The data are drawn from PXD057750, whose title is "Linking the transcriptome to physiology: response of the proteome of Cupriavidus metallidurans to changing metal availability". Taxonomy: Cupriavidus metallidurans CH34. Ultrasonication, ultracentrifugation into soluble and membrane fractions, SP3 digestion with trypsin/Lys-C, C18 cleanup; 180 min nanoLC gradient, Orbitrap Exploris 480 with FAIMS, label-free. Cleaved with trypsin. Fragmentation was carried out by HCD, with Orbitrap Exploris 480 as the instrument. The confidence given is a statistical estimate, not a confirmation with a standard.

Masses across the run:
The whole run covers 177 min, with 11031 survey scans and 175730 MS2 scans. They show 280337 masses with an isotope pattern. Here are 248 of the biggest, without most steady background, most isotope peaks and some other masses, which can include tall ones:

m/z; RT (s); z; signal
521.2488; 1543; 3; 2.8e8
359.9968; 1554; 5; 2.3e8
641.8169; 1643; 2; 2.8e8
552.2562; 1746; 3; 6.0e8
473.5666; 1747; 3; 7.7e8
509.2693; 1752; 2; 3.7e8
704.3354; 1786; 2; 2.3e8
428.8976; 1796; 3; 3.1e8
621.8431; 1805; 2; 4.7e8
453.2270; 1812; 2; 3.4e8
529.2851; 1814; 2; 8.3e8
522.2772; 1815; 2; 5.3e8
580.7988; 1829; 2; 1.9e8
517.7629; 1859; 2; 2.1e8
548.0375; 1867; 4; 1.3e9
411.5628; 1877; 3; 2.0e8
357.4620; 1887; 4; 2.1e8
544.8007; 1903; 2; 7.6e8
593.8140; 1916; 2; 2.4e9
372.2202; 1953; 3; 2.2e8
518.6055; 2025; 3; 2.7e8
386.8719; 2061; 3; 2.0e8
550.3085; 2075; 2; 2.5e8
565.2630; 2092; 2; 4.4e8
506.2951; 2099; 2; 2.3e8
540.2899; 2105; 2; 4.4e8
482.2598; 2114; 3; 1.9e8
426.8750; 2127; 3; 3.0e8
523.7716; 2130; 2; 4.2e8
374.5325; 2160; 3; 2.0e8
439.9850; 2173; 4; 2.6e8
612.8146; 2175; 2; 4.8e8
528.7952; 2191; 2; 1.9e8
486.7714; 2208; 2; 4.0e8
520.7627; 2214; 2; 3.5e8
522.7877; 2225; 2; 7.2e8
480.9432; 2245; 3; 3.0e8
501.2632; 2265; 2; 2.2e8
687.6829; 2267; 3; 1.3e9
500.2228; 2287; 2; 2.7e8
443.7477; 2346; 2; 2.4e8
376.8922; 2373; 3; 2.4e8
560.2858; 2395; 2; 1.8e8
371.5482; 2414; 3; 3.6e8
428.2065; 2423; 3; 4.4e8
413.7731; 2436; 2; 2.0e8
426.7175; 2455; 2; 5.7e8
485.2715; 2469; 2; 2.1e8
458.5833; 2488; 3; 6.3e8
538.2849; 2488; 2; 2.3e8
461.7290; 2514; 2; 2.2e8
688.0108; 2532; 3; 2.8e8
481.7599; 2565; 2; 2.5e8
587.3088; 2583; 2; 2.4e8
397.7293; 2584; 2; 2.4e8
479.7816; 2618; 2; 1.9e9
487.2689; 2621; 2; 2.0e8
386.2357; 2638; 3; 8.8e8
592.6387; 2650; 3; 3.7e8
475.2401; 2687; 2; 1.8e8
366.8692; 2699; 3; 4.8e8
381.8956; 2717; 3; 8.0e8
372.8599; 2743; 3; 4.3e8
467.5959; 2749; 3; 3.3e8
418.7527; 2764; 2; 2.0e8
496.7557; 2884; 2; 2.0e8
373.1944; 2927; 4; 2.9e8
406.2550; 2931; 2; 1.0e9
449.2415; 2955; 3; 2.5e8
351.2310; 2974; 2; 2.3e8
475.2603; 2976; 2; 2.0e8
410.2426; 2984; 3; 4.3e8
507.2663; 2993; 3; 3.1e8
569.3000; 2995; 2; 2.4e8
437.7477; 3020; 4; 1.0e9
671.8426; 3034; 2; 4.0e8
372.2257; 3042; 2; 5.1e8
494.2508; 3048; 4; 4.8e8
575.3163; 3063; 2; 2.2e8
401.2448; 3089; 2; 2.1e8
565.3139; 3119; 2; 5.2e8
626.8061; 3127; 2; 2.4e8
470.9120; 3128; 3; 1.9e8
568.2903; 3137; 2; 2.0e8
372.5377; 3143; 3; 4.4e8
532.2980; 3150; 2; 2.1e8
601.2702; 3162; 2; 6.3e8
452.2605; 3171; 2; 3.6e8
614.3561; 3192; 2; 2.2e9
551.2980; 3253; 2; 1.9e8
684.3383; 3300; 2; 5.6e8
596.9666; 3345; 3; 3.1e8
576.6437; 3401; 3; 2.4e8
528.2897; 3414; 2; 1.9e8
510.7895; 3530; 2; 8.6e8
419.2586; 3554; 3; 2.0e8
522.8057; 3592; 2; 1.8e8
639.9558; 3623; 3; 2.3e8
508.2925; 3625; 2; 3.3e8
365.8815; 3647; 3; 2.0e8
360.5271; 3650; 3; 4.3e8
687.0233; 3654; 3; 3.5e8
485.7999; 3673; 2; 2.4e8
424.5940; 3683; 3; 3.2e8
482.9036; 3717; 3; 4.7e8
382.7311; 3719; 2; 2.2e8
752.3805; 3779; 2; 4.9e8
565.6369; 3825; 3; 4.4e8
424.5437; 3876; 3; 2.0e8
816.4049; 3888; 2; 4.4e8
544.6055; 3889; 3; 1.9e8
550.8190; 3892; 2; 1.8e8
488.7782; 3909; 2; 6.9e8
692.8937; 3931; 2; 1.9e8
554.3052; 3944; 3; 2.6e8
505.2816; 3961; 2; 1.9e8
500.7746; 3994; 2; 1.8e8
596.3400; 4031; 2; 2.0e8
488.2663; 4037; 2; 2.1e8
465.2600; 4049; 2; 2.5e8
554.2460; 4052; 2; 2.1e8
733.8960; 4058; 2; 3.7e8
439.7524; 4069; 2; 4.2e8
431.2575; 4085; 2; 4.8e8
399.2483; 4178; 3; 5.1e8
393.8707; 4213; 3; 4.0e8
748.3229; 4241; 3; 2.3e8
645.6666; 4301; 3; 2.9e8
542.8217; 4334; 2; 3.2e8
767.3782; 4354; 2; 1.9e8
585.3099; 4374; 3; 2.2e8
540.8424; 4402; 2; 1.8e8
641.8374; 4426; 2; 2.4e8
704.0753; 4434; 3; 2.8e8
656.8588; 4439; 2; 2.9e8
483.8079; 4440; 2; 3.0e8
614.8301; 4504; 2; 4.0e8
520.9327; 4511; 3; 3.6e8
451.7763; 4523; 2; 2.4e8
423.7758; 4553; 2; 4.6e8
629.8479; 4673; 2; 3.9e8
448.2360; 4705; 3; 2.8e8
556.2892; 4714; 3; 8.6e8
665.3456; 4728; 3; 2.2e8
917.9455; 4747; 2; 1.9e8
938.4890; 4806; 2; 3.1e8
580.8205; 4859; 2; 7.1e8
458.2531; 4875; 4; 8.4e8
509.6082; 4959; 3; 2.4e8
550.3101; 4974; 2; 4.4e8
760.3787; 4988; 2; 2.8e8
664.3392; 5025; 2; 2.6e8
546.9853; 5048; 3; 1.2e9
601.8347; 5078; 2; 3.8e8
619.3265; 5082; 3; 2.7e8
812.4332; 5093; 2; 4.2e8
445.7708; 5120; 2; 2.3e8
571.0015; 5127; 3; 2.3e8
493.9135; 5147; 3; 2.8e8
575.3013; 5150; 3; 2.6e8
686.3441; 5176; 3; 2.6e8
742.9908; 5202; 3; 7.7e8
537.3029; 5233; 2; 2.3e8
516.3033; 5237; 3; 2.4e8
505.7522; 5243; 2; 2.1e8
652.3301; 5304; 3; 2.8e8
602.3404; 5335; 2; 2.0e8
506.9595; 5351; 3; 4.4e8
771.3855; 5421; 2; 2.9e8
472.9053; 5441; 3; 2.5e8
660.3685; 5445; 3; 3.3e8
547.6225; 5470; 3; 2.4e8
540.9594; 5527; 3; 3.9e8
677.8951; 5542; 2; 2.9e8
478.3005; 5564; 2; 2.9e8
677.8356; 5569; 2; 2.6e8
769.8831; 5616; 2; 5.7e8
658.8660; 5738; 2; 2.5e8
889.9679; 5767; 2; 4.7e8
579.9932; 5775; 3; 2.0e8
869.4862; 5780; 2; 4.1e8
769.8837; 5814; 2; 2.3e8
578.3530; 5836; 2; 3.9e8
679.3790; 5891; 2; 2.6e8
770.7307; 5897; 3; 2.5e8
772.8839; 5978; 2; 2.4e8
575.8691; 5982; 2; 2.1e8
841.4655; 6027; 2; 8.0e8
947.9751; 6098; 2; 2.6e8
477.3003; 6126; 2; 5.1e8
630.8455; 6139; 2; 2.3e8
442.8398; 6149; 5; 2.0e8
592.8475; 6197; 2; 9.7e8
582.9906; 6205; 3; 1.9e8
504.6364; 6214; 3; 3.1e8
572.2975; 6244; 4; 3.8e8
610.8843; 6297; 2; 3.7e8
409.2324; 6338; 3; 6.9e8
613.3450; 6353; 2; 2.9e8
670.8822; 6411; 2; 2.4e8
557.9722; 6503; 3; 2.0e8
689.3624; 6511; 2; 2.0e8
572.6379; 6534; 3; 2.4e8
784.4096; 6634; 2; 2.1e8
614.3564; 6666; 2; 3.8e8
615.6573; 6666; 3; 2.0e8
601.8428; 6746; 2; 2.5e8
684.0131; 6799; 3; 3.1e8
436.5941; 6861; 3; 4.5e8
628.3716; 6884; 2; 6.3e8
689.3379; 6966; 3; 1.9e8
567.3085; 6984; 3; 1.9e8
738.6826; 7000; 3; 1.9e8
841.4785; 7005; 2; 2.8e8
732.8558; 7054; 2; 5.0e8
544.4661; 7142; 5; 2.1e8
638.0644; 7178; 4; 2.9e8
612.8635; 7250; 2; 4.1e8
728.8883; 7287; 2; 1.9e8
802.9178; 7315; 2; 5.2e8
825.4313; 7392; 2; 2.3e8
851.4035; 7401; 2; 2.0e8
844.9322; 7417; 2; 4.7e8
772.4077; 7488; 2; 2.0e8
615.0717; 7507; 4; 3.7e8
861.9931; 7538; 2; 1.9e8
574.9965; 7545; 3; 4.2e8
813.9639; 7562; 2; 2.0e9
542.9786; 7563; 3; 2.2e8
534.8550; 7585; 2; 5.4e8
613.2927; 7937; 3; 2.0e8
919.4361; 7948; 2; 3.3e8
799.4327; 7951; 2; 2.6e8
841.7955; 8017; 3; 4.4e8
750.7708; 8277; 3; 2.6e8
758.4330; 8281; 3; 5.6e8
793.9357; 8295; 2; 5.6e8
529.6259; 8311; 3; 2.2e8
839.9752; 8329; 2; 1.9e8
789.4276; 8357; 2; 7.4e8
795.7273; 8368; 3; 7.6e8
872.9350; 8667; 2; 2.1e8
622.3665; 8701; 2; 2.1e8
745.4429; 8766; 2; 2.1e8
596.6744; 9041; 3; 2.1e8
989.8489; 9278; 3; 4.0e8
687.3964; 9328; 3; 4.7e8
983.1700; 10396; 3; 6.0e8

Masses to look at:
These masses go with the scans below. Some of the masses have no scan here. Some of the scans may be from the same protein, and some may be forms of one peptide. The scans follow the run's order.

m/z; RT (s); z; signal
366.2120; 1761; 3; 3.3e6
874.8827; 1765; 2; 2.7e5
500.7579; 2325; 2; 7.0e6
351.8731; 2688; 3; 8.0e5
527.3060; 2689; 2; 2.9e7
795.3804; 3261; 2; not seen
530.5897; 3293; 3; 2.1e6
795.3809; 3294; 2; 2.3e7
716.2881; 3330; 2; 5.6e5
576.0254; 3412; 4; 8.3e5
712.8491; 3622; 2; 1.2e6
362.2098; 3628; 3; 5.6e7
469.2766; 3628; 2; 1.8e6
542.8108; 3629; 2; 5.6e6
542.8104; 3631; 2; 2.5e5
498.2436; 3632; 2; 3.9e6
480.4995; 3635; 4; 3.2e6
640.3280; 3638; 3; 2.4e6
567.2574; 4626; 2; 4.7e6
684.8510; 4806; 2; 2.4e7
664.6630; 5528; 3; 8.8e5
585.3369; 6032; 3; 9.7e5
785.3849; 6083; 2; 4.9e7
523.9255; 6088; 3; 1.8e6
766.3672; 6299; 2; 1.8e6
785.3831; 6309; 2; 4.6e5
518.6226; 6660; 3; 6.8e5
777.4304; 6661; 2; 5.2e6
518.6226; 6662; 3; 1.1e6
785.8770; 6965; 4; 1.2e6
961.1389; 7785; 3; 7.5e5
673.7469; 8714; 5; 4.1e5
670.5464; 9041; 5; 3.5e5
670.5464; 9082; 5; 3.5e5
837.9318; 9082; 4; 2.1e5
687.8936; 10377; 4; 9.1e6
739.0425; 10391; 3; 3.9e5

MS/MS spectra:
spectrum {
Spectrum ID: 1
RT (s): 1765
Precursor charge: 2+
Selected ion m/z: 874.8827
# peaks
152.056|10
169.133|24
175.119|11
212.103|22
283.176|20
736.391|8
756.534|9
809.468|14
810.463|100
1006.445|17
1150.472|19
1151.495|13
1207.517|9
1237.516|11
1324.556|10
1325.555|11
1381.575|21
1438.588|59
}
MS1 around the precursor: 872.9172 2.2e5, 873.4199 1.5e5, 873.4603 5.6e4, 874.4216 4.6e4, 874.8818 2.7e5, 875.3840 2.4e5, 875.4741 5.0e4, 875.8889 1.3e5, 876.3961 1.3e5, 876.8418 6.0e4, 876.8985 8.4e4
Proposed peptide: GGPVGGSSGSGGGSGSGGWER, highly likely
Labelled peaks:
175.119,y1 +R
1006.445,y11
1150.472,y13 +GS
1237.516,y14 +S
1324.556,y15 +S
1381.575,y16 +G
1438.588,y17 +G
212.103,b3 +GGP
1325.555,y15 13C

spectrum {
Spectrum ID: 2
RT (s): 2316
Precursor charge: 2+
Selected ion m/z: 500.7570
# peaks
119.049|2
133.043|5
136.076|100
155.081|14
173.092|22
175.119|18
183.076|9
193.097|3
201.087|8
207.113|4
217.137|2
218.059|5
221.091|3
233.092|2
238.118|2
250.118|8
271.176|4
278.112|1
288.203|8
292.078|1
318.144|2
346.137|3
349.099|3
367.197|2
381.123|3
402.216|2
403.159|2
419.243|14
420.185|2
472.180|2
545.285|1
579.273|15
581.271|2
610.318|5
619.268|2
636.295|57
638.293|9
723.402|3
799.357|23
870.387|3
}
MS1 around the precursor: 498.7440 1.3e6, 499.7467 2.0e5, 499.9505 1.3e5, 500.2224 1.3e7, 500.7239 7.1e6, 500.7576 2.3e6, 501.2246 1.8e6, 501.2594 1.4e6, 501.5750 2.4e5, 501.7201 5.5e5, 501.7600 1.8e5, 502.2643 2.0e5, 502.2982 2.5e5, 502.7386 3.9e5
Proposed peptide: NYITAAGYK, highly likely
Labelled peaks:
367.197,y3 +GYK
610.318,y6 +TAA
723.402,y7 +I
278.112,b2 +NY
250.118,a2
136.076,immonium Y
Probably mixed in: EAYGC(cam)MIR, 2+, precursor 500.22. Ions: y1 175.119, b2 201.087, y2 288.203, y3 419.243, y4 579.273, y5 636.295, y6 799.357

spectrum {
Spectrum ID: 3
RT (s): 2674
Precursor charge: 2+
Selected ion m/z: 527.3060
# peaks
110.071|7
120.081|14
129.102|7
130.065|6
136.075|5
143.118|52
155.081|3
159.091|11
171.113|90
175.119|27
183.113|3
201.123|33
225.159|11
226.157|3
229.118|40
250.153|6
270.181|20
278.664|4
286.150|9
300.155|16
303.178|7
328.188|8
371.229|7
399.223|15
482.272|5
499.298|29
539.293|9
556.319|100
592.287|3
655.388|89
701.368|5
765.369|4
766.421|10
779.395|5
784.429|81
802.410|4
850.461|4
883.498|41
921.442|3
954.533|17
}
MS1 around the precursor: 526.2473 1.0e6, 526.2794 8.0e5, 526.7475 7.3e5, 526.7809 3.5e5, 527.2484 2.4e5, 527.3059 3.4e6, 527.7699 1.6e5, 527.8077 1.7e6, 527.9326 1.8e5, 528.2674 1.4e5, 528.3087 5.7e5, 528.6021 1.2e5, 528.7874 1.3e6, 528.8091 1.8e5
Proposed peptide: VAVEVGPVQR, almost certain
Labelled peaks:
175.119,y1 +R
303.178,y2 +Q
499.298,y4 +PV
556.319,y5 +G
278.664,y5 2+
655.388,y6 +V
784.429,y7 +E
883.498,y8 +V
954.533,y9 +A
171.113,b2 +VA
270.181,b3 +V
399.223,b4 +E
286.150,y2-NH3
482.272,y4-NH3
539.293,y5-NH3
766.421,y7-H2O
143.118,a2
371.229,a4
155.081,GP internal
201.123,VE-CO internal
229.118,VE internal
300.155,AVE internal
328.188,VEV internal

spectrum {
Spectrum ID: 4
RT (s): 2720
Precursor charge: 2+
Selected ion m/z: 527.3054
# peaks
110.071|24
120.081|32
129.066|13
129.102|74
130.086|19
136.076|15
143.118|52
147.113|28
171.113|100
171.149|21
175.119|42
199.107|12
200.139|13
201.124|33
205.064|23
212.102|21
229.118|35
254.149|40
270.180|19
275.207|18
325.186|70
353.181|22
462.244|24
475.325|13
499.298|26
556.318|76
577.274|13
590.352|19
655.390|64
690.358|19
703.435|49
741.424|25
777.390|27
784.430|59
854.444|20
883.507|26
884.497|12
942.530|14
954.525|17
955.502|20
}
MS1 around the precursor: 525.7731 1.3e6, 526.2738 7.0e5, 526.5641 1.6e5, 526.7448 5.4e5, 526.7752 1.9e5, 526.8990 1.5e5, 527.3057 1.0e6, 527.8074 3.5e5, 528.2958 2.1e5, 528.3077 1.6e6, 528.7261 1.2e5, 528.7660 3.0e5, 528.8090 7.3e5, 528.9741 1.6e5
The same precursor as scan 3. Shared peaks include scan 3's b3, y1, y4, y5, y6, y7, y8 and y9.
Proposed peptide: VAVEVGPVQR, almost certain
Labelled peaks:
175.119,y1 +R
499.298,y4 +PVQ
556.318,y5 +G
655.390,y6 +V
784.430,y7 +E
883.507,y8 +V
954.525,y9 +A
171.113,b2 +VA
270.180,b3 +V
143.118,a2
254.149,VGP internal
325.186,PVQ internal
Probably mixed in: M(ox)GASIDWTR, 2+, precursor 526.74. Ions: b2 205.064, y3 462.244, y4 577.274, y5 690.358, y6 777.390

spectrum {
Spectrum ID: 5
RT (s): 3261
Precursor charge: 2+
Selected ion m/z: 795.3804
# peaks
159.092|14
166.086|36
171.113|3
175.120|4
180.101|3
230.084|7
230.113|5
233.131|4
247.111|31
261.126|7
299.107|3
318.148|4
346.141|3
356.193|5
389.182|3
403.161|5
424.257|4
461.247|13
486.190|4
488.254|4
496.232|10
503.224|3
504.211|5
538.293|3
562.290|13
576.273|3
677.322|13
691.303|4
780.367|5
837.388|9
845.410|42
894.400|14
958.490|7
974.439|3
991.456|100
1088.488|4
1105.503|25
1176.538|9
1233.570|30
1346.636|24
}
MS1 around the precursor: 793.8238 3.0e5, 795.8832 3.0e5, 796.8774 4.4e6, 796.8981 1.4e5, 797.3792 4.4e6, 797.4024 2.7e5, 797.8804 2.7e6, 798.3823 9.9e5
Proposed peptide: SEWTQIPADGQTTR, almost certain
Labelled peaks:
175.120,y1 +R
562.290,y5
677.322,y6 +D
845.410,y8 +PA
958.490,y9 +I
403.161,b3 +SEW
504.211,b4 +T
488.254,y4-NH3
486.190,b4-H2O
159.092,immonium W

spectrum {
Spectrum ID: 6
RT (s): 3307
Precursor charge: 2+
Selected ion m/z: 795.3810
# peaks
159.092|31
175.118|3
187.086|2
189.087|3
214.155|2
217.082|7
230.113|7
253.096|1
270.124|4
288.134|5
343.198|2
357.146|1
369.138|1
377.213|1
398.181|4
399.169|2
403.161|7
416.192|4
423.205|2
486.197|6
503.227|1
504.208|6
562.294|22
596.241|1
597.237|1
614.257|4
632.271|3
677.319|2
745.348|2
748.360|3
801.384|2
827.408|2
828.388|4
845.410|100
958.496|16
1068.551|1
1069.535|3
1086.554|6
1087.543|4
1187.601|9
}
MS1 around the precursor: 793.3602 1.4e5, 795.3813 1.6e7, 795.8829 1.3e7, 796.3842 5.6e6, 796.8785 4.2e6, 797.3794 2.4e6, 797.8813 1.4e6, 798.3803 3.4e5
The same precursor as scan 5. The peaks in common include scan 5's b3, b4, y1, y5, y6, y8 and y9.
Proposed peptide: SEWTQIPADGQTTR, almost certain
Labelled peaks:
175.118,y1 +R
377.213,y3 +TT
562.294,y5 +GQ
677.319,y6 +D
748.360,y7 +A
845.410,y8 +P
423.205,y8 2+
958.496,y9 +I
1086.554,y10 +Q
1187.601,y11 +T
217.082,b2 +SE
403.161,b3 +W
504.208,b4 +T
632.271,b5 +Q
745.348,b6 +I
827.408,y8-H2O
828.388,y8-NH3
1068.551,y10-H2O
1069.535,y10-NH3
486.197,b4-H2O
614.257,b5-H2O
189.087,a2
230.113,TQ internal
270.124,WT-H2O internal
288.134,WT internal
343.198,TQI internal
398.181,WTQ-H2O internal
416.192,WTQ internal
159.092,immonium W

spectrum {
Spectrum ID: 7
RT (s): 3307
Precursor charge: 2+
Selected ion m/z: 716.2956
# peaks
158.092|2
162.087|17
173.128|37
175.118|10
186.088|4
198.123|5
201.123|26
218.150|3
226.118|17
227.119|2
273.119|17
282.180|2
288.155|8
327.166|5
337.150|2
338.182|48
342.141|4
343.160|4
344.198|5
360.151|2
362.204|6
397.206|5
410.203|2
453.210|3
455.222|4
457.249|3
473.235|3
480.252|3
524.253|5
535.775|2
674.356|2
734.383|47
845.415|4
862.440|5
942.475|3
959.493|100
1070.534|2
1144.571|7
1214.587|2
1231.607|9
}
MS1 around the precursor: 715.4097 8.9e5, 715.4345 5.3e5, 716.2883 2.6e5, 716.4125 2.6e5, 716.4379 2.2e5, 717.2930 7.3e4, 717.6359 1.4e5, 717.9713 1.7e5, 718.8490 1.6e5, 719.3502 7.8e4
Proposed peptide: no reliable match

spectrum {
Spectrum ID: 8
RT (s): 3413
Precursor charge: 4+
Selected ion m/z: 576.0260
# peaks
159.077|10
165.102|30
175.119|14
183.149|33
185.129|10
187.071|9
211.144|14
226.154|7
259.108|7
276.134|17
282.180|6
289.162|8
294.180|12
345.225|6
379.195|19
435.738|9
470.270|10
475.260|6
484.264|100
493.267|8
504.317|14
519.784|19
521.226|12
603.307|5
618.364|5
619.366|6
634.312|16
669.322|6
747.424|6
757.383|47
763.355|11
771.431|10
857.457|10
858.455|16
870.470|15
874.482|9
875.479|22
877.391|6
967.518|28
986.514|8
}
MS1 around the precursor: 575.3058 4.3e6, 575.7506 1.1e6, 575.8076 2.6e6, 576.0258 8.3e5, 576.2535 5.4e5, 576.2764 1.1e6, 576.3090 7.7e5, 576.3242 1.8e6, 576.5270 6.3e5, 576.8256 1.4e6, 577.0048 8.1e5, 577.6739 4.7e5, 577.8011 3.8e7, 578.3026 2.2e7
Proposed peptide: none found

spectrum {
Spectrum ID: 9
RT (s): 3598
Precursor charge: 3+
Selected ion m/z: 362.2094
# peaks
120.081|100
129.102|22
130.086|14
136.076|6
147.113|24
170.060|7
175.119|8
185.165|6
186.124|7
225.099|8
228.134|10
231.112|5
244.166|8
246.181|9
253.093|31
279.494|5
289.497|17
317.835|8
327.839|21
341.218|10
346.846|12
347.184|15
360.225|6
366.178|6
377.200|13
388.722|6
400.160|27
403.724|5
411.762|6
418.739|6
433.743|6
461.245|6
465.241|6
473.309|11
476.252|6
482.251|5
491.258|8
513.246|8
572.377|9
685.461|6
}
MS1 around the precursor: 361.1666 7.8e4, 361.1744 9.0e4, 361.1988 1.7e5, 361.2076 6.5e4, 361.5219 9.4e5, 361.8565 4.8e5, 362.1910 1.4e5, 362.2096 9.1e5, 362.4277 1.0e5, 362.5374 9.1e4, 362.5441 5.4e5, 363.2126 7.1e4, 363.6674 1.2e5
Proposed peptide: FDHIVLNVK, almost certain
Labelled peaks:
147.113,y1 +K
246.181,y2 +V
360.225,y3 +N
473.309,y4 +L
572.377,y5 +V
685.461,y6 +I
411.762,y7 2+ +H
400.160,b3 +FDH
513.246,b4 +I
129.102,y1-H2O
130.086,y1-NH3
461.245,b8-NH3 2+
225.099,DH-CO internal
228.134,LN internal
253.093,DH internal
366.178,DHI internal
120.081,immonium F

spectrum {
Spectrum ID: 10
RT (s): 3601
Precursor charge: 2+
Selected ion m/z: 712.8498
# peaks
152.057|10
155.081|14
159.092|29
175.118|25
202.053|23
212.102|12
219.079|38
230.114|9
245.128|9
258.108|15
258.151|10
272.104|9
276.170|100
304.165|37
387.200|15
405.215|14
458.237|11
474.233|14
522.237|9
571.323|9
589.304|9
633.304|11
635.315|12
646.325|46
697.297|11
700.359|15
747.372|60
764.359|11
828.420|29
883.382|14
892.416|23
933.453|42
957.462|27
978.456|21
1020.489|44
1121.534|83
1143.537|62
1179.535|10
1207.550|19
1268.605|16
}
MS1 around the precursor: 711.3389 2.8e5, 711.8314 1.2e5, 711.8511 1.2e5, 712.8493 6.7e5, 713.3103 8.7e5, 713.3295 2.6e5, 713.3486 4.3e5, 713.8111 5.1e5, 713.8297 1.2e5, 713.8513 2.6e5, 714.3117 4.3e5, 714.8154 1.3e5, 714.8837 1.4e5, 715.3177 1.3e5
Proposed peptide: unknown

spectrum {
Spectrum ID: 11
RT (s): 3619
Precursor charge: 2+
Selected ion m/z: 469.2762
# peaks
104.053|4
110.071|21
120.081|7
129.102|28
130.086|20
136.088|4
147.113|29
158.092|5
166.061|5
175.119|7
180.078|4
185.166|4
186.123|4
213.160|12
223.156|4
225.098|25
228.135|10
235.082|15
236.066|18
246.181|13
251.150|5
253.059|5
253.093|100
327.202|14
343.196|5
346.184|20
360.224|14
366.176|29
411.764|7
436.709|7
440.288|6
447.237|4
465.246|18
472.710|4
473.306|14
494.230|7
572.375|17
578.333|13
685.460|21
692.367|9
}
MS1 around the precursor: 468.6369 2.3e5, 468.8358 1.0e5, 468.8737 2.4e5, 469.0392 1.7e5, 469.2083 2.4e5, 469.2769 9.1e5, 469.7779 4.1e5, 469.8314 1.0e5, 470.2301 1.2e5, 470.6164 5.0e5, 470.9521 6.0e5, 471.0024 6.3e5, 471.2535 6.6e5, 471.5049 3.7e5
Relative to scan 9, the neutral mass is about 147.07 Da lighter. The two peak together, so the shorter may have broken off the longer in the ion source. Recurring here: scan 9's y1, y2, y3, y4, y5, y6 and y7 2+. Shifted by that mass: that scan's b3 to 253.093 (b2 here), b4 to 366.176 (b3 here).
Proposed peptide: DHIVLNVK, almost certain
Labelled peaks:
147.113,y1 +K
246.181,y2 +V
360.224,y3 +N
473.306,y4 +L
572.375,y5 +V
685.460,y6 +I
411.764,y7 2+ +H
253.093,b2 +DH
366.176,b3 +I
465.246,b4 +V
578.333,b5 +L
692.367,b6 +N
129.102,y1-H2O
130.086,y1-NH3
343.196,y3-NH3
235.082,b2-H2O
447.237,b4-H2O
225.098,a2
185.166,IV-CO internal
213.160,IV internal
223.156,HI-CO internal
228.135,LN internal
251.150,HI internal
327.202,VLN internal
440.288,IVLN internal
110.071,immonium H

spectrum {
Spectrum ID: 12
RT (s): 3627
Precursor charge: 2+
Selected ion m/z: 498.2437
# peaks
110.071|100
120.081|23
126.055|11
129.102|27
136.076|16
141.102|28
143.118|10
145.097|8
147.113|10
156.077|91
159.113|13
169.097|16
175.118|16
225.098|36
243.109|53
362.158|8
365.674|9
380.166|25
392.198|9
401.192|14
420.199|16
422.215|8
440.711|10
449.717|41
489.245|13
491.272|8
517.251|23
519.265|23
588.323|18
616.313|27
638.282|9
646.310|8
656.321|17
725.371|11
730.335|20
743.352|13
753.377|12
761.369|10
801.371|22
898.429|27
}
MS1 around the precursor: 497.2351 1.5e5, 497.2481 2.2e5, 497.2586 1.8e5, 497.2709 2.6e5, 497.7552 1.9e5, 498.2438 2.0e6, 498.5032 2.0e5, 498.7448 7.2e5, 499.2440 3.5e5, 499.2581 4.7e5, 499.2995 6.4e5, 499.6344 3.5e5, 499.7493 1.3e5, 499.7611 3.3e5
Proposed peptide: PPAGGHVHSH, almost certain
Labelled peaks:
156.077,y1 +H
243.109,y2 +S
380.166,y3 +H
730.335,y7
365.674,y7 2+
801.371,y8 +A
401.192,y8 2+
898.429,y9 +P
449.717,y9 2+
517.251,b6
616.313,b7 +V
753.377,b8 +H
225.098,y2-H2O
362.158,y3-H2O
440.711,y9-H2O 2+
588.323,a7
489.245,precursor-H2O 2+
141.102,PA-CO internal
169.097,PA internal
420.199,PAGGH internal
519.265,PAGGHV internal
110.071,immonium H

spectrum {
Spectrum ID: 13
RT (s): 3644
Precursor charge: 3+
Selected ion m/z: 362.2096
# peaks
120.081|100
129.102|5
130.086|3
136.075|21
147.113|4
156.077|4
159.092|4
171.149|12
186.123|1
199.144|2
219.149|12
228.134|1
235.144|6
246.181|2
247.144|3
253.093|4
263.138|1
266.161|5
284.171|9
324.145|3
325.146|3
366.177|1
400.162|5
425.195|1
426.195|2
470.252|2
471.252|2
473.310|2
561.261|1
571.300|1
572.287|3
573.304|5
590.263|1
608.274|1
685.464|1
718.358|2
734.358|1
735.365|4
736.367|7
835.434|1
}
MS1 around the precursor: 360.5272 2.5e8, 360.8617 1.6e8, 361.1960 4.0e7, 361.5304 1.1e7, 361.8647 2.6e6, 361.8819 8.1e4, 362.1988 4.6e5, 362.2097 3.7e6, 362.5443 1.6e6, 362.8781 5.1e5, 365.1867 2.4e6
Same precursor as scan 9. Shared peaks include that scan's b3, y1, y2, y4 and y6.
Proposed peptide: FDHIVLNVK, almost certain
Labelled peaks:
147.113,y1 +K
246.181,y2 +V
473.310,y4 +LN
685.464,y6 +IV
400.162,b3 +FDH
129.102,y1-H2O
130.086,y1-NH3
228.134,LN internal
253.093,DH internal
366.177,DHI internal
120.081,immonium F

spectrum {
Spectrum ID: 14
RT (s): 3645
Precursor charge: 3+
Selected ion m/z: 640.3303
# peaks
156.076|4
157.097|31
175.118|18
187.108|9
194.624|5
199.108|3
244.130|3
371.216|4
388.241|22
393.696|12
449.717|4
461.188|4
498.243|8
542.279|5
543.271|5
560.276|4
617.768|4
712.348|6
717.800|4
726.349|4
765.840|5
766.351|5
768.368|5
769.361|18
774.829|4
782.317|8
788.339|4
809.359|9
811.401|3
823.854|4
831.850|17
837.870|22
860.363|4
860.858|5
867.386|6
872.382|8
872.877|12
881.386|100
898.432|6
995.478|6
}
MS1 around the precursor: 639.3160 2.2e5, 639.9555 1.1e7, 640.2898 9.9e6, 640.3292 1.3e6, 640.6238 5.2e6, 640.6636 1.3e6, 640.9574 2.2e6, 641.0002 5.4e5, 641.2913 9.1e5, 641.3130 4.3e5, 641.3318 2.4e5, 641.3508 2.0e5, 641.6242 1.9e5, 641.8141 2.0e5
Against scan 12, the neutral mass is about 923.50 Da heavier. Shared peaks include scan 12's y1, y9 and y9 2+.
Proposed peptide: TPAAELEVLPPAGGHVHSH, highly likely
Labelled peaks:
156.076,y1 +H
898.432,y9
449.717,y9 2+
995.478,y10 +P
498.243,y10 2+
199.108,b2 +TP
712.348,b7

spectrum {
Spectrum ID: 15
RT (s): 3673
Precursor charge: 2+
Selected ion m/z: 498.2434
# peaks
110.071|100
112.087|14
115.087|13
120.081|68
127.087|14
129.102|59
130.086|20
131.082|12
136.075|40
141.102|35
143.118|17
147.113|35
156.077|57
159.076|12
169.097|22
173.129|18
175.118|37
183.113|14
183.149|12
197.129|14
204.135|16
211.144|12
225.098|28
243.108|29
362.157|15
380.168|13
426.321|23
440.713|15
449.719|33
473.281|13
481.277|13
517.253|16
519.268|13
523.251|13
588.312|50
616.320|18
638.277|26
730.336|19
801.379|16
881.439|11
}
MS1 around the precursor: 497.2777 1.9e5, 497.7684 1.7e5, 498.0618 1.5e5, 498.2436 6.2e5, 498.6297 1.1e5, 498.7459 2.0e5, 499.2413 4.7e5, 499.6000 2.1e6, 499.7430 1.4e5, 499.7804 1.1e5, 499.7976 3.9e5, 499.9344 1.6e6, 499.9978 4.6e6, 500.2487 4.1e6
Same precursor as scan 12. Recurring here: that scan's b6, b7, y1, y2, y3, y7, y8 and y9 2+.
Proposed peptide: PPAGGHVHSH, almost certain
Labelled peaks:
156.077,y1 +H
243.108,y2 +S
380.168,y3 +H
730.336,y7
801.379,y8 +A
449.719,y9 2+ +P
517.253,b6
616.320,b7 +V
225.098,y2-H2O
362.157,y3-H2O
440.713,y9-H2O 2+
519.268,PAGGHV internal
110.071,immonium H

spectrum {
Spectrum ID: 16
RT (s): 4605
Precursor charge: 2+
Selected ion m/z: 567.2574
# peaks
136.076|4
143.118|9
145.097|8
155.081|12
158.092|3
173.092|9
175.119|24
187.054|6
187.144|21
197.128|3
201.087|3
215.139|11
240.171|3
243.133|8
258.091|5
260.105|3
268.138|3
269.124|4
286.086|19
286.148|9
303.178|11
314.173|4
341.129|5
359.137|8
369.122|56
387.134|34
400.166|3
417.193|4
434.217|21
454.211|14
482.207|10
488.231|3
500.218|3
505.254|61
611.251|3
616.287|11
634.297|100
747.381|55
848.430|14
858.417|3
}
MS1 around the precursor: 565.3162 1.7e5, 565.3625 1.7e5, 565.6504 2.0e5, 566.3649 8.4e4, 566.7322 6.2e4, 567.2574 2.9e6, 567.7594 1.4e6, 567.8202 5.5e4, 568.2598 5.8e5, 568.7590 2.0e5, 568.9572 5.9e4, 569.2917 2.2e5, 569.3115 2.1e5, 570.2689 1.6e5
Proposed peptide: none found

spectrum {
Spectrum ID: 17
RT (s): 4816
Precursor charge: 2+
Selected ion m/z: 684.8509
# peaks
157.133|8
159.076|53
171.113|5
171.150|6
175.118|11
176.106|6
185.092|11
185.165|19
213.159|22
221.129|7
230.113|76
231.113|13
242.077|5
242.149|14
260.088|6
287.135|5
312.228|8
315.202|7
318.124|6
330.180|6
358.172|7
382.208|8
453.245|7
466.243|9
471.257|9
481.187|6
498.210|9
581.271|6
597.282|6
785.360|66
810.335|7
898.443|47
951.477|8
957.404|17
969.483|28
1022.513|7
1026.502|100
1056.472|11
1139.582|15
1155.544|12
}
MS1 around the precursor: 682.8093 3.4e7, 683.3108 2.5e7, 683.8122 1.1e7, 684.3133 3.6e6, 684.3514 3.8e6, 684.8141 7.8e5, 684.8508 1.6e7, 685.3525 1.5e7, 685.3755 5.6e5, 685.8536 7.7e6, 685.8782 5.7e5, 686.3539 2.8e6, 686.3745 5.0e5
Proposed peptide: TGALGAITSVYC(cam)R, almost certain
Labelled peaks:
175.118,y1 +R
498.210,y3 +YC(cam)
597.282,y4 +V
785.360,y6 +TS
898.443,y7 +I
969.483,y8 +A
1026.502,y9 +G
1139.582,y10 +L
159.076,b2 +TG
230.113,b3 +A
471.257,b6 +LGA
318.124,y2-NH3
481.187,y3-NH3
951.477,y8-H2O
382.208,b5-H2O
453.245,b6-H2O
171.113,LG internal
242.149,GAL internal

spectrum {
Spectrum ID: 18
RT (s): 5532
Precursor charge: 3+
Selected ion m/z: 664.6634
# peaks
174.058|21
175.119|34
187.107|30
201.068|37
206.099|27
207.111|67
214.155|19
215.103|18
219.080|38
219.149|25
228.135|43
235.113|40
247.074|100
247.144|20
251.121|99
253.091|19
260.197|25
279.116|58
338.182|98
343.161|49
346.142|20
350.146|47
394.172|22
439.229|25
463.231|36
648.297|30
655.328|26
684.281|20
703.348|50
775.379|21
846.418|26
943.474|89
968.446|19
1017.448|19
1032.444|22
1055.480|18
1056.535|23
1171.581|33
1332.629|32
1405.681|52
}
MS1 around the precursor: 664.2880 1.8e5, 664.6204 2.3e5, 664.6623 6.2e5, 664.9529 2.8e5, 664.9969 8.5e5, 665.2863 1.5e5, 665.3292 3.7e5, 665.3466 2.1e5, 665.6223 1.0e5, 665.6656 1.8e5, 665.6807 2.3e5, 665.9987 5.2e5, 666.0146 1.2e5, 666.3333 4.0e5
Proposed peptide: MDVQIPHDLPAAEADEIK, highly likely
Labelled peaks:
260.197,y2 +IK
775.379,y7
846.418,y8 +A
943.474,y9 +P
1171.581,y11 +DL
1405.681,y13 +PH
703.348,y13 2+
247.074,b2 +MD
346.142,b3 +V
463.231,y9-H2O 2+
219.080,a2
343.161,DVQ internal
350.146,PHD internal

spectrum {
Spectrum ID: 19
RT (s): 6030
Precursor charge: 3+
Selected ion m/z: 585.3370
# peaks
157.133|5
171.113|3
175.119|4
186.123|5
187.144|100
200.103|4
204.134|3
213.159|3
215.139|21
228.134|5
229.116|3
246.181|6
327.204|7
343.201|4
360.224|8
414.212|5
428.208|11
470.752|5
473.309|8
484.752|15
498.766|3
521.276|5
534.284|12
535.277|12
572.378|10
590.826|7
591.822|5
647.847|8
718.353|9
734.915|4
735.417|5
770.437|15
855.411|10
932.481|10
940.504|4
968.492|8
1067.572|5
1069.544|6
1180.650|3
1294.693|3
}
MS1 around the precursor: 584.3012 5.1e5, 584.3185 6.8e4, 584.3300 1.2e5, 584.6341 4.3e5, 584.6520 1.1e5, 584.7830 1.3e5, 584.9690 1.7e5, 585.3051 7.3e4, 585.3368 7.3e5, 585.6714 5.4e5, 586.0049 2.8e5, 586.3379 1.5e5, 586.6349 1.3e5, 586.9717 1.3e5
Compared with scan 13, the neutral mass is about 669.38 Da heavier. The peaks in common include scan 13's y2 and y4. Moved by the same mass: scan 13's b3 to 1069.544 (b9 here).
Proposed peptide: TLAIDRFDHIVLNVK, almost certain
Labelled peaks:
246.181,y2 +VK
360.224,y3 +N
473.309,y4 +L
572.378,y5 +V
734.915,y12 2+
770.437,y13 2+ +A
215.139,b2 +TL
932.481,b8
1069.544,b9 +H
535.277,b9 2+
591.822,b10 2+ +I
343.201,y3-NH3
187.144,a2
213.159,IV internal
228.134,LN internal
327.204,VLN internal
735.417,y12 2+ 13C

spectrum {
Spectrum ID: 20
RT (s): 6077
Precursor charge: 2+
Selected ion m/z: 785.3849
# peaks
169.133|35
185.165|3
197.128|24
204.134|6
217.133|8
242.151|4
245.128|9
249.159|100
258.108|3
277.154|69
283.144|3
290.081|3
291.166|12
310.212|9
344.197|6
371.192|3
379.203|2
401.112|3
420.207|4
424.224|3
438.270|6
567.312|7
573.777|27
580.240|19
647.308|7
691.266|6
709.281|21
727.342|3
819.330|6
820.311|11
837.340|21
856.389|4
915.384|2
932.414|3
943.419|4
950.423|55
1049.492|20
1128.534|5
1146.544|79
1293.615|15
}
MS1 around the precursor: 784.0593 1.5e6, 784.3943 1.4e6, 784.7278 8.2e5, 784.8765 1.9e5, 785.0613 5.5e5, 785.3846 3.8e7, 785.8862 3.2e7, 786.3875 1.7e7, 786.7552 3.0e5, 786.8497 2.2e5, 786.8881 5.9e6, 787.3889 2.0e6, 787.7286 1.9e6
Proposed peptide: LYFPVLQEC(cam)ESGK, almost certain
Labelled peaks:
204.134,y2 +GK
291.166,y3 +S
420.207,y4 +E
580.240,y5 +C(cam)
709.281,y6 +E
837.340,y7 +Q
950.423,y8 +L
1049.492,y9 +V
1146.544,y10 +P
573.777,y10 2+
1293.615,y11 +F
647.308,y11 2+
277.154,b2 +LY
424.224,b3 +F
691.266,y6-H2O
819.330,y7-H2O
820.311,y7-NH3
932.414,y8-H2O
1128.534,y10-H2O
249.159,a2
169.133,PV-CO internal
197.128,PV internal
217.133,FP-CO internal
242.151,LQ internal
245.128,FP internal
258.108,QE internal
290.081,EC(cam) internal
310.212,PVL internal
344.197,FPV internal
371.192,LQE internal
438.270,PVLQ internal
567.312,PVLQE internal
727.342,PVLQEC(cam) internal

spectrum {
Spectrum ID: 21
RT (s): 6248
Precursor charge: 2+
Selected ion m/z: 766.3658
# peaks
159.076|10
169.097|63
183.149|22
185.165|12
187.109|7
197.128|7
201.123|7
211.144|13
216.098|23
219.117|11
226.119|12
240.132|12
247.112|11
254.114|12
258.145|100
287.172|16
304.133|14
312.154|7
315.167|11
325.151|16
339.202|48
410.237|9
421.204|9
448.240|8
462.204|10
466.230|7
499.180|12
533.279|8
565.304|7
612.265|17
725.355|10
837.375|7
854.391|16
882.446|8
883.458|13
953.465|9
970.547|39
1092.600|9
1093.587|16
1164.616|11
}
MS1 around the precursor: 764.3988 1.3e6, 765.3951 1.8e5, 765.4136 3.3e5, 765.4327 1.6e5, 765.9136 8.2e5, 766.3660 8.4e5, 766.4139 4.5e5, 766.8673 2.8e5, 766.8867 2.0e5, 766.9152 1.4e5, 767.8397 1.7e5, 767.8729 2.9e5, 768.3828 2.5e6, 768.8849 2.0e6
Proposed peptide: DPDGNLIEVASYPAA, almost certain
Labelled peaks:
258.145,y3 +PAA
421.204,y4 +Y
499.180,b5
612.265,b6 +L
725.355,b7 +I
854.391,b8 +E
953.465,b9 +V
837.375,b8-NH3

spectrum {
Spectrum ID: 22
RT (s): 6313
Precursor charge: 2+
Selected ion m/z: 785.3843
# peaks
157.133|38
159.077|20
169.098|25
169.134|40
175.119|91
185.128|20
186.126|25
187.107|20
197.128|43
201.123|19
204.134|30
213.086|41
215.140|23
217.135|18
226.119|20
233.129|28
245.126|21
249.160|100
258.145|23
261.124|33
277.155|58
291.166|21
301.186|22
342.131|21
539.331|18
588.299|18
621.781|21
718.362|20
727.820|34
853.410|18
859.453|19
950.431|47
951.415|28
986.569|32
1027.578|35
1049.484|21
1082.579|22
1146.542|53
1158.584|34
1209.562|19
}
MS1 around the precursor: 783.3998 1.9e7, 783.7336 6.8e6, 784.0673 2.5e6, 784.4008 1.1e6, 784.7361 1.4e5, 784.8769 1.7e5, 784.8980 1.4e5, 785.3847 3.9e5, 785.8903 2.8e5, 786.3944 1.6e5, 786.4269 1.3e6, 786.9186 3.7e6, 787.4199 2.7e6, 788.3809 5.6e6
Same precursor as scan 20, but 4 min later. Recurring here: that scan's b2, y2, y3, y8, y9 and y10.
Proposed peptide: LYFPVLQEC(cam)ESGK, almost certain
Labelled peaks:
204.134,y2 +GK
291.166,y3 +S
950.431,y8
1049.484,y9 +V
1146.542,y10 +P
277.155,b2 +LY
186.126,y2-H2O
187.107,y2-NH3
249.160,a2

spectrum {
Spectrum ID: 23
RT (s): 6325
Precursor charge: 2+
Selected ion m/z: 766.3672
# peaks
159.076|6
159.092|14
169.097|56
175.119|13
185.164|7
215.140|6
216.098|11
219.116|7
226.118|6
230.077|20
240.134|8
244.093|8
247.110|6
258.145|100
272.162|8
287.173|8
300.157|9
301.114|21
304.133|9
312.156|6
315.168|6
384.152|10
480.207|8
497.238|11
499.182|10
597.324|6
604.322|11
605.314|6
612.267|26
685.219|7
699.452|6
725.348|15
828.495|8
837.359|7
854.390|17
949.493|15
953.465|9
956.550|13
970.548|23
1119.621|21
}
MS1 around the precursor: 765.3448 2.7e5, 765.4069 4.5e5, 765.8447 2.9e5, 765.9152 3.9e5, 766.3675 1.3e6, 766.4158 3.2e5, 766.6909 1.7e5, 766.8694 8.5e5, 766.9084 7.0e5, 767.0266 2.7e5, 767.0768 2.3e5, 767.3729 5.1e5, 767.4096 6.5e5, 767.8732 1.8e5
The same precursor as scan 21. Shared peaks include scan 21's b5, b6, b7, b8, b9 and y3.
Proposed peptide: DPDGNLIEVASYPAA, highly likely
Labelled peaks:
258.145,y3 +PAA
499.182,b5
612.267,b6 +L
725.348,b7 +I
854.390,b8 +E
953.465,b9 +V
240.134,y3-H2O
837.359,b8-NH3
300.157,EVA internal
384.152,PDGN internal
497.238,PDGNL internal

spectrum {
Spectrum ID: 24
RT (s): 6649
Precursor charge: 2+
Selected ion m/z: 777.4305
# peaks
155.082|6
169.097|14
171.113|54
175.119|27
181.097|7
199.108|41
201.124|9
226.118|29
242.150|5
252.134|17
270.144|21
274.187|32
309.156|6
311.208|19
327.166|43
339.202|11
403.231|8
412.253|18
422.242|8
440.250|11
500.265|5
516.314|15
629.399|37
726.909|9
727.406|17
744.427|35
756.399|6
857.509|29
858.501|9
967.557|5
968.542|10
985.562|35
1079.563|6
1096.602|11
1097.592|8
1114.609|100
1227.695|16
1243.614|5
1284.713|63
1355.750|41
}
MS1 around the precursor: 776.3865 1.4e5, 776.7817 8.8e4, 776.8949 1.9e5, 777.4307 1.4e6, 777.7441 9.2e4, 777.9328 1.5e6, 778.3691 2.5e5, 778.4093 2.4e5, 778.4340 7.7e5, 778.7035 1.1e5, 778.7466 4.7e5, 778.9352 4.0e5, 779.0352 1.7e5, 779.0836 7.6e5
Proposed peptide: TPAGIEQIDILEVR, almost certain
Labelled peaks:
175.119,y1 +R
274.187,y2 +V
403.231,y3 +E
516.314,y4 +L
629.399,y5 +I
744.427,y6 +D
857.509,y7 +I
985.562,y8 +Q
1114.609,y9 +E
1227.695,y10 +I
1284.713,y11 +G
1355.750,y12 +A
726.909,y13 2+ +P
199.108,b2 +TP
270.144,b3 +A
327.166,b4 +G
440.250,b5 +I
727.406,y6-NH3
967.557,y8-H2O
968.542,y8-NH3
1096.602,y9-H2O
1097.592,y9-NH3
181.097,b2-H2O
252.134,b3-H2O
309.156,b4-H2O
422.242,b5-H2O
171.113,a2
242.150,a3
412.253,a5
169.097,PA internal
226.118,PAG internal
339.202,PAGI internal

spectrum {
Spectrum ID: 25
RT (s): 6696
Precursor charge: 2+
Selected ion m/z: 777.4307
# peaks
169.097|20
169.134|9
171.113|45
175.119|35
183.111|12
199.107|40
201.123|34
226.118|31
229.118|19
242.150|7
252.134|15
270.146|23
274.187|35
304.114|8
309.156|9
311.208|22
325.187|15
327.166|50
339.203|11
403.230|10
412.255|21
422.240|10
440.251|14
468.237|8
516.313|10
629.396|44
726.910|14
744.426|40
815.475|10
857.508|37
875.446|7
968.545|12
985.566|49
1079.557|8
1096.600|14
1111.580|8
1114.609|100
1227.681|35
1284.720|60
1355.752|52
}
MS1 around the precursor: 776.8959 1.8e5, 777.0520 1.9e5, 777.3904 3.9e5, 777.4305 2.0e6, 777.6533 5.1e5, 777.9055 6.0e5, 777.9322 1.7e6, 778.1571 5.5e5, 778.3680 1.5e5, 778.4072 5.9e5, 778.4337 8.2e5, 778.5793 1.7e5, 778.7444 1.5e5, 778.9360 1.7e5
The same precursor as scan 24. The peaks in common include that scan's y5, y6, y7, y8, y9, y11, y12 and y13 2+.
Proposed peptide: TPAGIEQIDILEVR, almost certain
Labelled peaks:
175.119,y1 +R
274.187,y2 +V
403.230,y3 +E
516.313,y4 +L
629.396,y5 +I
744.426,y6 +D
857.508,y7 +I
985.566,y8 +Q
1114.609,y9 +E
1284.720,y11 +GI
1355.752,y12 +A
726.910,y13 2+ +P
199.107,b2 +TP
270.146,b3 +A
327.166,b4 +G
440.251,b5 +I
968.545,y8-NH3
1096.600,y9-H2O
252.134,b3-H2O
309.156,b4-H2O
422.240,b5-H2O
171.113,a2
242.150,a3
412.255,a5
169.097,PA internal
201.123,ID-CO internal
226.118,PAG internal
229.118,ID internal
339.203,PAGI internal

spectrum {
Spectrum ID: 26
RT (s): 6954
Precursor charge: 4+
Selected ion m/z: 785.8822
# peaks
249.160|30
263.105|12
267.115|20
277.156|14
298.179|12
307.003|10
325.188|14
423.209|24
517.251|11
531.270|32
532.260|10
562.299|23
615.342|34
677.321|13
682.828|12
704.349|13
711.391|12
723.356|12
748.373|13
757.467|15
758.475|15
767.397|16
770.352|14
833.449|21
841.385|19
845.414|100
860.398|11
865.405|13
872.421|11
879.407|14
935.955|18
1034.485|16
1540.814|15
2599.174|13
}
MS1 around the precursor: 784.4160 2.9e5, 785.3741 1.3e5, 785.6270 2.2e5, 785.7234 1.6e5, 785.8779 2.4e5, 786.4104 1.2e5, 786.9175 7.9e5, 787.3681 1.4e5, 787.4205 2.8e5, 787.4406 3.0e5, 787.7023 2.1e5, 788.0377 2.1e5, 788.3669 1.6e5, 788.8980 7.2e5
Against scan 6, this peptide measures about 1550.75 Da heavier. Recurring here: that scan's y5, y6, y7, y8 and y8 2+.
Proposed peptide: LYFPVLQEC(cam)ESGKSEWTQIPADGQTTR, about even
Labelled peaks:
562.299,y5
677.321,y6 +D
748.373,y7 +A
845.414,y8 +P
423.209,y8 2+
277.156,b2 +LY
249.160,a2

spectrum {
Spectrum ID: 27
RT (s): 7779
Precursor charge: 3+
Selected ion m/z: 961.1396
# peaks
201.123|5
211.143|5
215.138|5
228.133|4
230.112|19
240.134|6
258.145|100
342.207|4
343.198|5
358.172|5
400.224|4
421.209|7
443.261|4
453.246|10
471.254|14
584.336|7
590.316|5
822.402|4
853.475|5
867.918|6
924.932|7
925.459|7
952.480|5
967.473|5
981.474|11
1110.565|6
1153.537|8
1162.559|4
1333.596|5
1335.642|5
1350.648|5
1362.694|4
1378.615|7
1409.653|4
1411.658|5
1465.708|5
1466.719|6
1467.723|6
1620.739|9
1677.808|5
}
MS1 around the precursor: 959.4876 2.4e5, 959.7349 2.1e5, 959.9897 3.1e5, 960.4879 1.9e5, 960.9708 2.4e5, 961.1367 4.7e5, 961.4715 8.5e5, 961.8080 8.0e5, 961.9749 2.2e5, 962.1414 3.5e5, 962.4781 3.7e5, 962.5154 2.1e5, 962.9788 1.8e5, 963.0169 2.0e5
Proposed peptide: TGALGAITSVYC(cam)RDPDGNLIEVASYPAA, highly likely
Labelled peaks:
258.145,y3 +PAA
421.209,y4 +Y
230.112,b3 +TGA
343.198,b4 +L
400.224,b5 +G
471.254,b6 +A
584.336,b7 +I
1465.708,b14
1677.808,b16 +PD
867.918,b17 2+ +G
924.932,b18 2+ +N
981.474,b19 2+ +L
240.134,y3-H2O
453.246,b6-H2O
853.475,b10-H2O
443.261,a6
215.138,IT internal
228.133,NL internal
1466.719,b14 13C
1467.723,b14 13C2

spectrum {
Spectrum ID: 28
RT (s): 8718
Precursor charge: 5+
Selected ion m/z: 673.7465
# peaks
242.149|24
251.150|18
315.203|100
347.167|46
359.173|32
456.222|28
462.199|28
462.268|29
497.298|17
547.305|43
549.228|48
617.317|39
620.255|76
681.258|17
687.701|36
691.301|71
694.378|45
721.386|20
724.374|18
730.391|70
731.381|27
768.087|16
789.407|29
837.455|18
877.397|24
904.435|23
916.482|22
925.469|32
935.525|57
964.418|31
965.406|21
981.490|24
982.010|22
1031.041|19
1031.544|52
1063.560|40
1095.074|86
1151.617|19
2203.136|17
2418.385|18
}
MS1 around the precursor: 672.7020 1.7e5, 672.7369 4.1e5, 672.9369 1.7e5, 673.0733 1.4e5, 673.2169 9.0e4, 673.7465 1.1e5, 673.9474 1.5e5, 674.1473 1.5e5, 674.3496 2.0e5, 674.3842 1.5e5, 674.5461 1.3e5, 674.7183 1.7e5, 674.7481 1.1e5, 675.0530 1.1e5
Proposed peptide: LRDELM(ox)HLIDVERPDIVQIVSWAASN(deam)GDR, highly likely
Labelled peaks:
347.167,y3 +GDR
462.199,y4 +N(deam)
549.228,y5 +S
620.255,y6 +A
691.301,y7 +A
877.397,y8 +W
964.418,y9 +S
456.222,b7 2+
1031.041,b17 2+
687.701,b17 3+
1095.074,b18 2+ +Q
730.391,b18 3+
1151.617,b19 2+ +I
768.087,b19 3+
242.149,QI internal
251.150,HL internal

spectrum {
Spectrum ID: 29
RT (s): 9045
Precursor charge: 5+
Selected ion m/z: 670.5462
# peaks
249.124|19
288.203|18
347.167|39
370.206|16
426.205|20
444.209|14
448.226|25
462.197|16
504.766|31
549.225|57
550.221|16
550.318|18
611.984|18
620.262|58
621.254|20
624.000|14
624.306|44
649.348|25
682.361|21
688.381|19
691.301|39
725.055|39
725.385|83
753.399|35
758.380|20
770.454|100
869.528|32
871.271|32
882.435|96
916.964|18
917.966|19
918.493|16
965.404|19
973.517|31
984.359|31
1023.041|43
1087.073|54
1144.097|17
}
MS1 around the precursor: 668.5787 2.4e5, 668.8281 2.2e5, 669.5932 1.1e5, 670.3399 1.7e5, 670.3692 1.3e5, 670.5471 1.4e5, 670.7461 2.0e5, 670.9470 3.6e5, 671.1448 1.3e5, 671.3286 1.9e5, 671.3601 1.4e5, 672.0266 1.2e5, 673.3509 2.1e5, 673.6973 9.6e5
Compared with scan 28, this peptide measures about 16.00 Da lighter. Shared peaks include scan 28's y3, y4, y5, y6 and y7. Moved by the same mass, divided by the ion's charge: scan 28's b7 2+ to 448.226, b17 2+ to 1023.041, b17 3+ to 682.361, b18 2+ to 1087.073, b18 3+ to 725.055.
Proposed peptide: LRDELMHLIDVERPDIVQIVSWAASN(deam)GDR, highly likely
Labelled peaks:
347.167,y3 +GDR
462.197,y4 +N(deam)
549.225,y5 +S
620.262,y6 +A
691.301,y7 +A
758.380,b6
448.226,b7 2+ +H
504.766,b8 2+ +L
916.964,b15 2+
973.517,b16 2+ +I
649.348,b16 3+
1023.041,b17 2+ +V
682.361,b17 3+
1087.073,b18 2+ +Q
725.055,b18 3+
249.124,b4-NH3 2+
725.385,b18 3+ 13C

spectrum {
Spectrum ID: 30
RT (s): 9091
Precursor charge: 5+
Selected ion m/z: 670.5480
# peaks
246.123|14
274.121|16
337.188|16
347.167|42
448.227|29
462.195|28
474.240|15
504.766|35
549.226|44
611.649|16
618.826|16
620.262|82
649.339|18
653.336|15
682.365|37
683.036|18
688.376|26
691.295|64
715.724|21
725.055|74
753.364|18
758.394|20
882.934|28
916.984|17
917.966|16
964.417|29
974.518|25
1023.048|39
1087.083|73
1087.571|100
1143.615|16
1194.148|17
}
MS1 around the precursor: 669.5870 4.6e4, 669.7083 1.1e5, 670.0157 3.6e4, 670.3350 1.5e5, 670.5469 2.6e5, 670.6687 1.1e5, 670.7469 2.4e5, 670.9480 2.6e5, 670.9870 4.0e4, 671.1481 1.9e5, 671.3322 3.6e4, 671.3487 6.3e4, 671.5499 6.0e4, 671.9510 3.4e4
The same precursor as scan 29. The peaks in common include scan 29's b17 3+, b18 2+, b18 3+, y3, y4, y5, y6 and y7.
Proposed peptide: LRDELMHLIDVERPDIVQIVSWAASN(deam)GDR, almost certain
Labelled peaks:
347.167,y3 +GDR
462.195,y4 +N(deam)
549.226,y5 +S
620.262,y6 +A
691.295,y7 +A
964.417,y9 +SW
758.394,b6
448.227,b7 2+ +H
504.766,b8 2+ +L
618.826,b10 2+ +ID
916.984,b15 2+
611.649,b15 3+
649.339,b16 3+ +I
1023.048,b17 2+ +V
682.365,b17 3+
1087.083,b18 2+ +Q
725.055,b18 3+
1143.615,b19 2+ +I
246.123,SW-CO internal
274.121,SW internal

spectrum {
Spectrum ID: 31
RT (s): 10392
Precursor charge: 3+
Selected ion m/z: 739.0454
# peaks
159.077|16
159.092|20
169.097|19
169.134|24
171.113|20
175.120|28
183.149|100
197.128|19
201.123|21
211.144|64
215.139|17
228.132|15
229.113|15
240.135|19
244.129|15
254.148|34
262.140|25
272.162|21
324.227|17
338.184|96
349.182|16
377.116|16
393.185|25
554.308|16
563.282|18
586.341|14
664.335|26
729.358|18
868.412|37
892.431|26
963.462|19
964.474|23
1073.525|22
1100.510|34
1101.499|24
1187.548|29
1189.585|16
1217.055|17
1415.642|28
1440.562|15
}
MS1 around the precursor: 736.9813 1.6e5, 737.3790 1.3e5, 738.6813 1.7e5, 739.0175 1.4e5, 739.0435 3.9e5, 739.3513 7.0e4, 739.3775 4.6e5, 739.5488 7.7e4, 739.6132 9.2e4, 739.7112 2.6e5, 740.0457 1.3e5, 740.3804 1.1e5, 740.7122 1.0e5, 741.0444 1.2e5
Proposed peptide: ASIVGSIGVLMDGFGFTGLMDK, highly likely
Labelled peaks:
262.140,y2 +DK
393.185,y3 +M
563.282,y5 +GL
664.335,y6 +T
868.412,y8 +GF
1187.548,y11 +DGF
159.077,b2 +AS
272.162,b3 +I
244.129,y2-H2O
963.462,y19-H2O 2+
254.148,b3-H2O

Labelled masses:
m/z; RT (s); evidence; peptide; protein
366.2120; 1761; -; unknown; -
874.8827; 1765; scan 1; GGPVGGSSGSGGGSGSGGWER; sohB
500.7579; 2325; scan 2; NYITAAGYK; greB
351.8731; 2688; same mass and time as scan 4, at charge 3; VAVEVGPVQR; VOC domain-containing protein (Q1LG28)
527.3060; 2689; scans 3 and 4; VAVEVGPVQR; VOC domain-containing protein (Q1LG28)
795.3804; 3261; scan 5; SEWTQIPADGQTTR; YncI copper-binding domain-containing protein (Q1LS57)
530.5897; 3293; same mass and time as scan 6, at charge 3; SEWTQIPADGQTTR; YncI copper-binding domain-containing protein (Q1LS57)
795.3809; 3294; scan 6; SEWTQIPADGQTTR; YncI copper-binding domain-containing protein (Q1LS57)
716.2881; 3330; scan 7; unknown; -
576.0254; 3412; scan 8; unknown; -
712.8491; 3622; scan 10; unknown; -
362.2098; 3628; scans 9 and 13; FDHIVLNVK; VOC domain-containing protein (Q1LG28)
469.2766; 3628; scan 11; DHIVLNVK; VOC domain-containing protein (Q1LG28)
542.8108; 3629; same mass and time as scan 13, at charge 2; FDHIVLNVK; VOC domain-containing protein (Q1LG28)
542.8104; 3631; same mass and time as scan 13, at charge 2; FDHIVLNVK; VOC domain-containing protein (Q1LG28)
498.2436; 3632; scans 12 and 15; PPAGGHVHSH; YncI copper-binding domain-containing protein (Q1LS57)
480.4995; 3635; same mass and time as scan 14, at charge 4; TPAAELEVLPPAGGHVHSH; YncI copper-binding domain-containing protein (Q1LS57)
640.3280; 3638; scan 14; TPAAELEVLPPAGGHVHSH; YncI copper-binding domain-containing protein (Q1LS57)
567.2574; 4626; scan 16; unknown; -
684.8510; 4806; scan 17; TGALGAITSVYC(cam)R; VOC domain-containing protein (Q1LG28)
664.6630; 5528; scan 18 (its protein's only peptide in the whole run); MDVQIPHDLPAAEADEIK; catC (rests on one peptide)
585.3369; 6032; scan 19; TLAIDRFDHIVLNVK; VOC domain-containing protein (Q1LG28)
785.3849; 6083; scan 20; LYFPVLQEC(cam)ESGK; YncI copper-binding domain-containing protein (Q1LS57)
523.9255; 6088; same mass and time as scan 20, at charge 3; LYFPVLQEC(cam)ESGK; YncI copper-binding domain-containing protein (Q1LS57)
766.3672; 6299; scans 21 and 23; DPDGNLIEVASYPAA; VOC domain-containing protein (Q1LG28)
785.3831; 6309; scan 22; LYFPVLQEC(cam)ESGK; YncI copper-binding domain-containing protein (Q1LS57)
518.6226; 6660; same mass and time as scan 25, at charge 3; TPAGIEQIDILEVR; greB
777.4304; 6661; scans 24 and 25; TPAGIEQIDILEVR; greB
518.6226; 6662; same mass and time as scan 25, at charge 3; TPAGIEQIDILEVR; greB
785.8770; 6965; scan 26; LYFPVLQEC(cam)ESGKSEWTQIPADGQTTR (uncertain); YncI copper-binding domain-containing protein (Q1LS57), if the peptide is right
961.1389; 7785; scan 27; TGALGAITSVYC(cam)RDPDGNLIEVASYPAA; VOC domain-containing protein (Q1LG28)
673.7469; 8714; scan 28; LRDELM(ox)HLIDVERPDIVQIVSWAASN(deam)GDR; greB
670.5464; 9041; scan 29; LRDELMHLIDVERPDIVQIVSWAASN(deam)GDR; greB
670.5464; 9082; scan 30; LRDELMHLIDVERPDIVQIVSWAASN(deam)GDR; greB
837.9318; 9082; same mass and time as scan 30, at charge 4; LRDELMHLIDVERPDIVQIVSWAASN(deam)GDR; greB
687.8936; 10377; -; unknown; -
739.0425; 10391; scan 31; ASIVGSIGVLMDGFGFTGLMDK; sohB

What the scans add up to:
- Scans 1 and 31: 2 peptides of Peptidase S49, periplasmic serine protease (ClpP class) (sohB, Q1LKL3). These scans cover residues 60-80 and 231-252 of its 387 residues.
- Scans 2, 24, 25, 28, 29 and 30: 3 peptides of Transcription elongation factor GreB (greB, Q1LQ31). These scans cover residues 30-38, 40-68 and 168-181 of its 186 residues.
- Scans 3, 4, 9, 11, 13, 17, 19, 21, 23 and 27: 7 peptides of VOC domain-containing protein (Rmet_4030, Q1LG28). These scans cover residues 2-16 and 98-135 of its 135 residues.
- Scans 5, 6, 12, 14, 15, 20 and 22: 4 peptides of YncI copper-binding domain-containing protein (Rmet_0133, Q1LS57). These scans cover residues 127-153 and 157-175 of its 175 residues. Scan 26 may belong here too.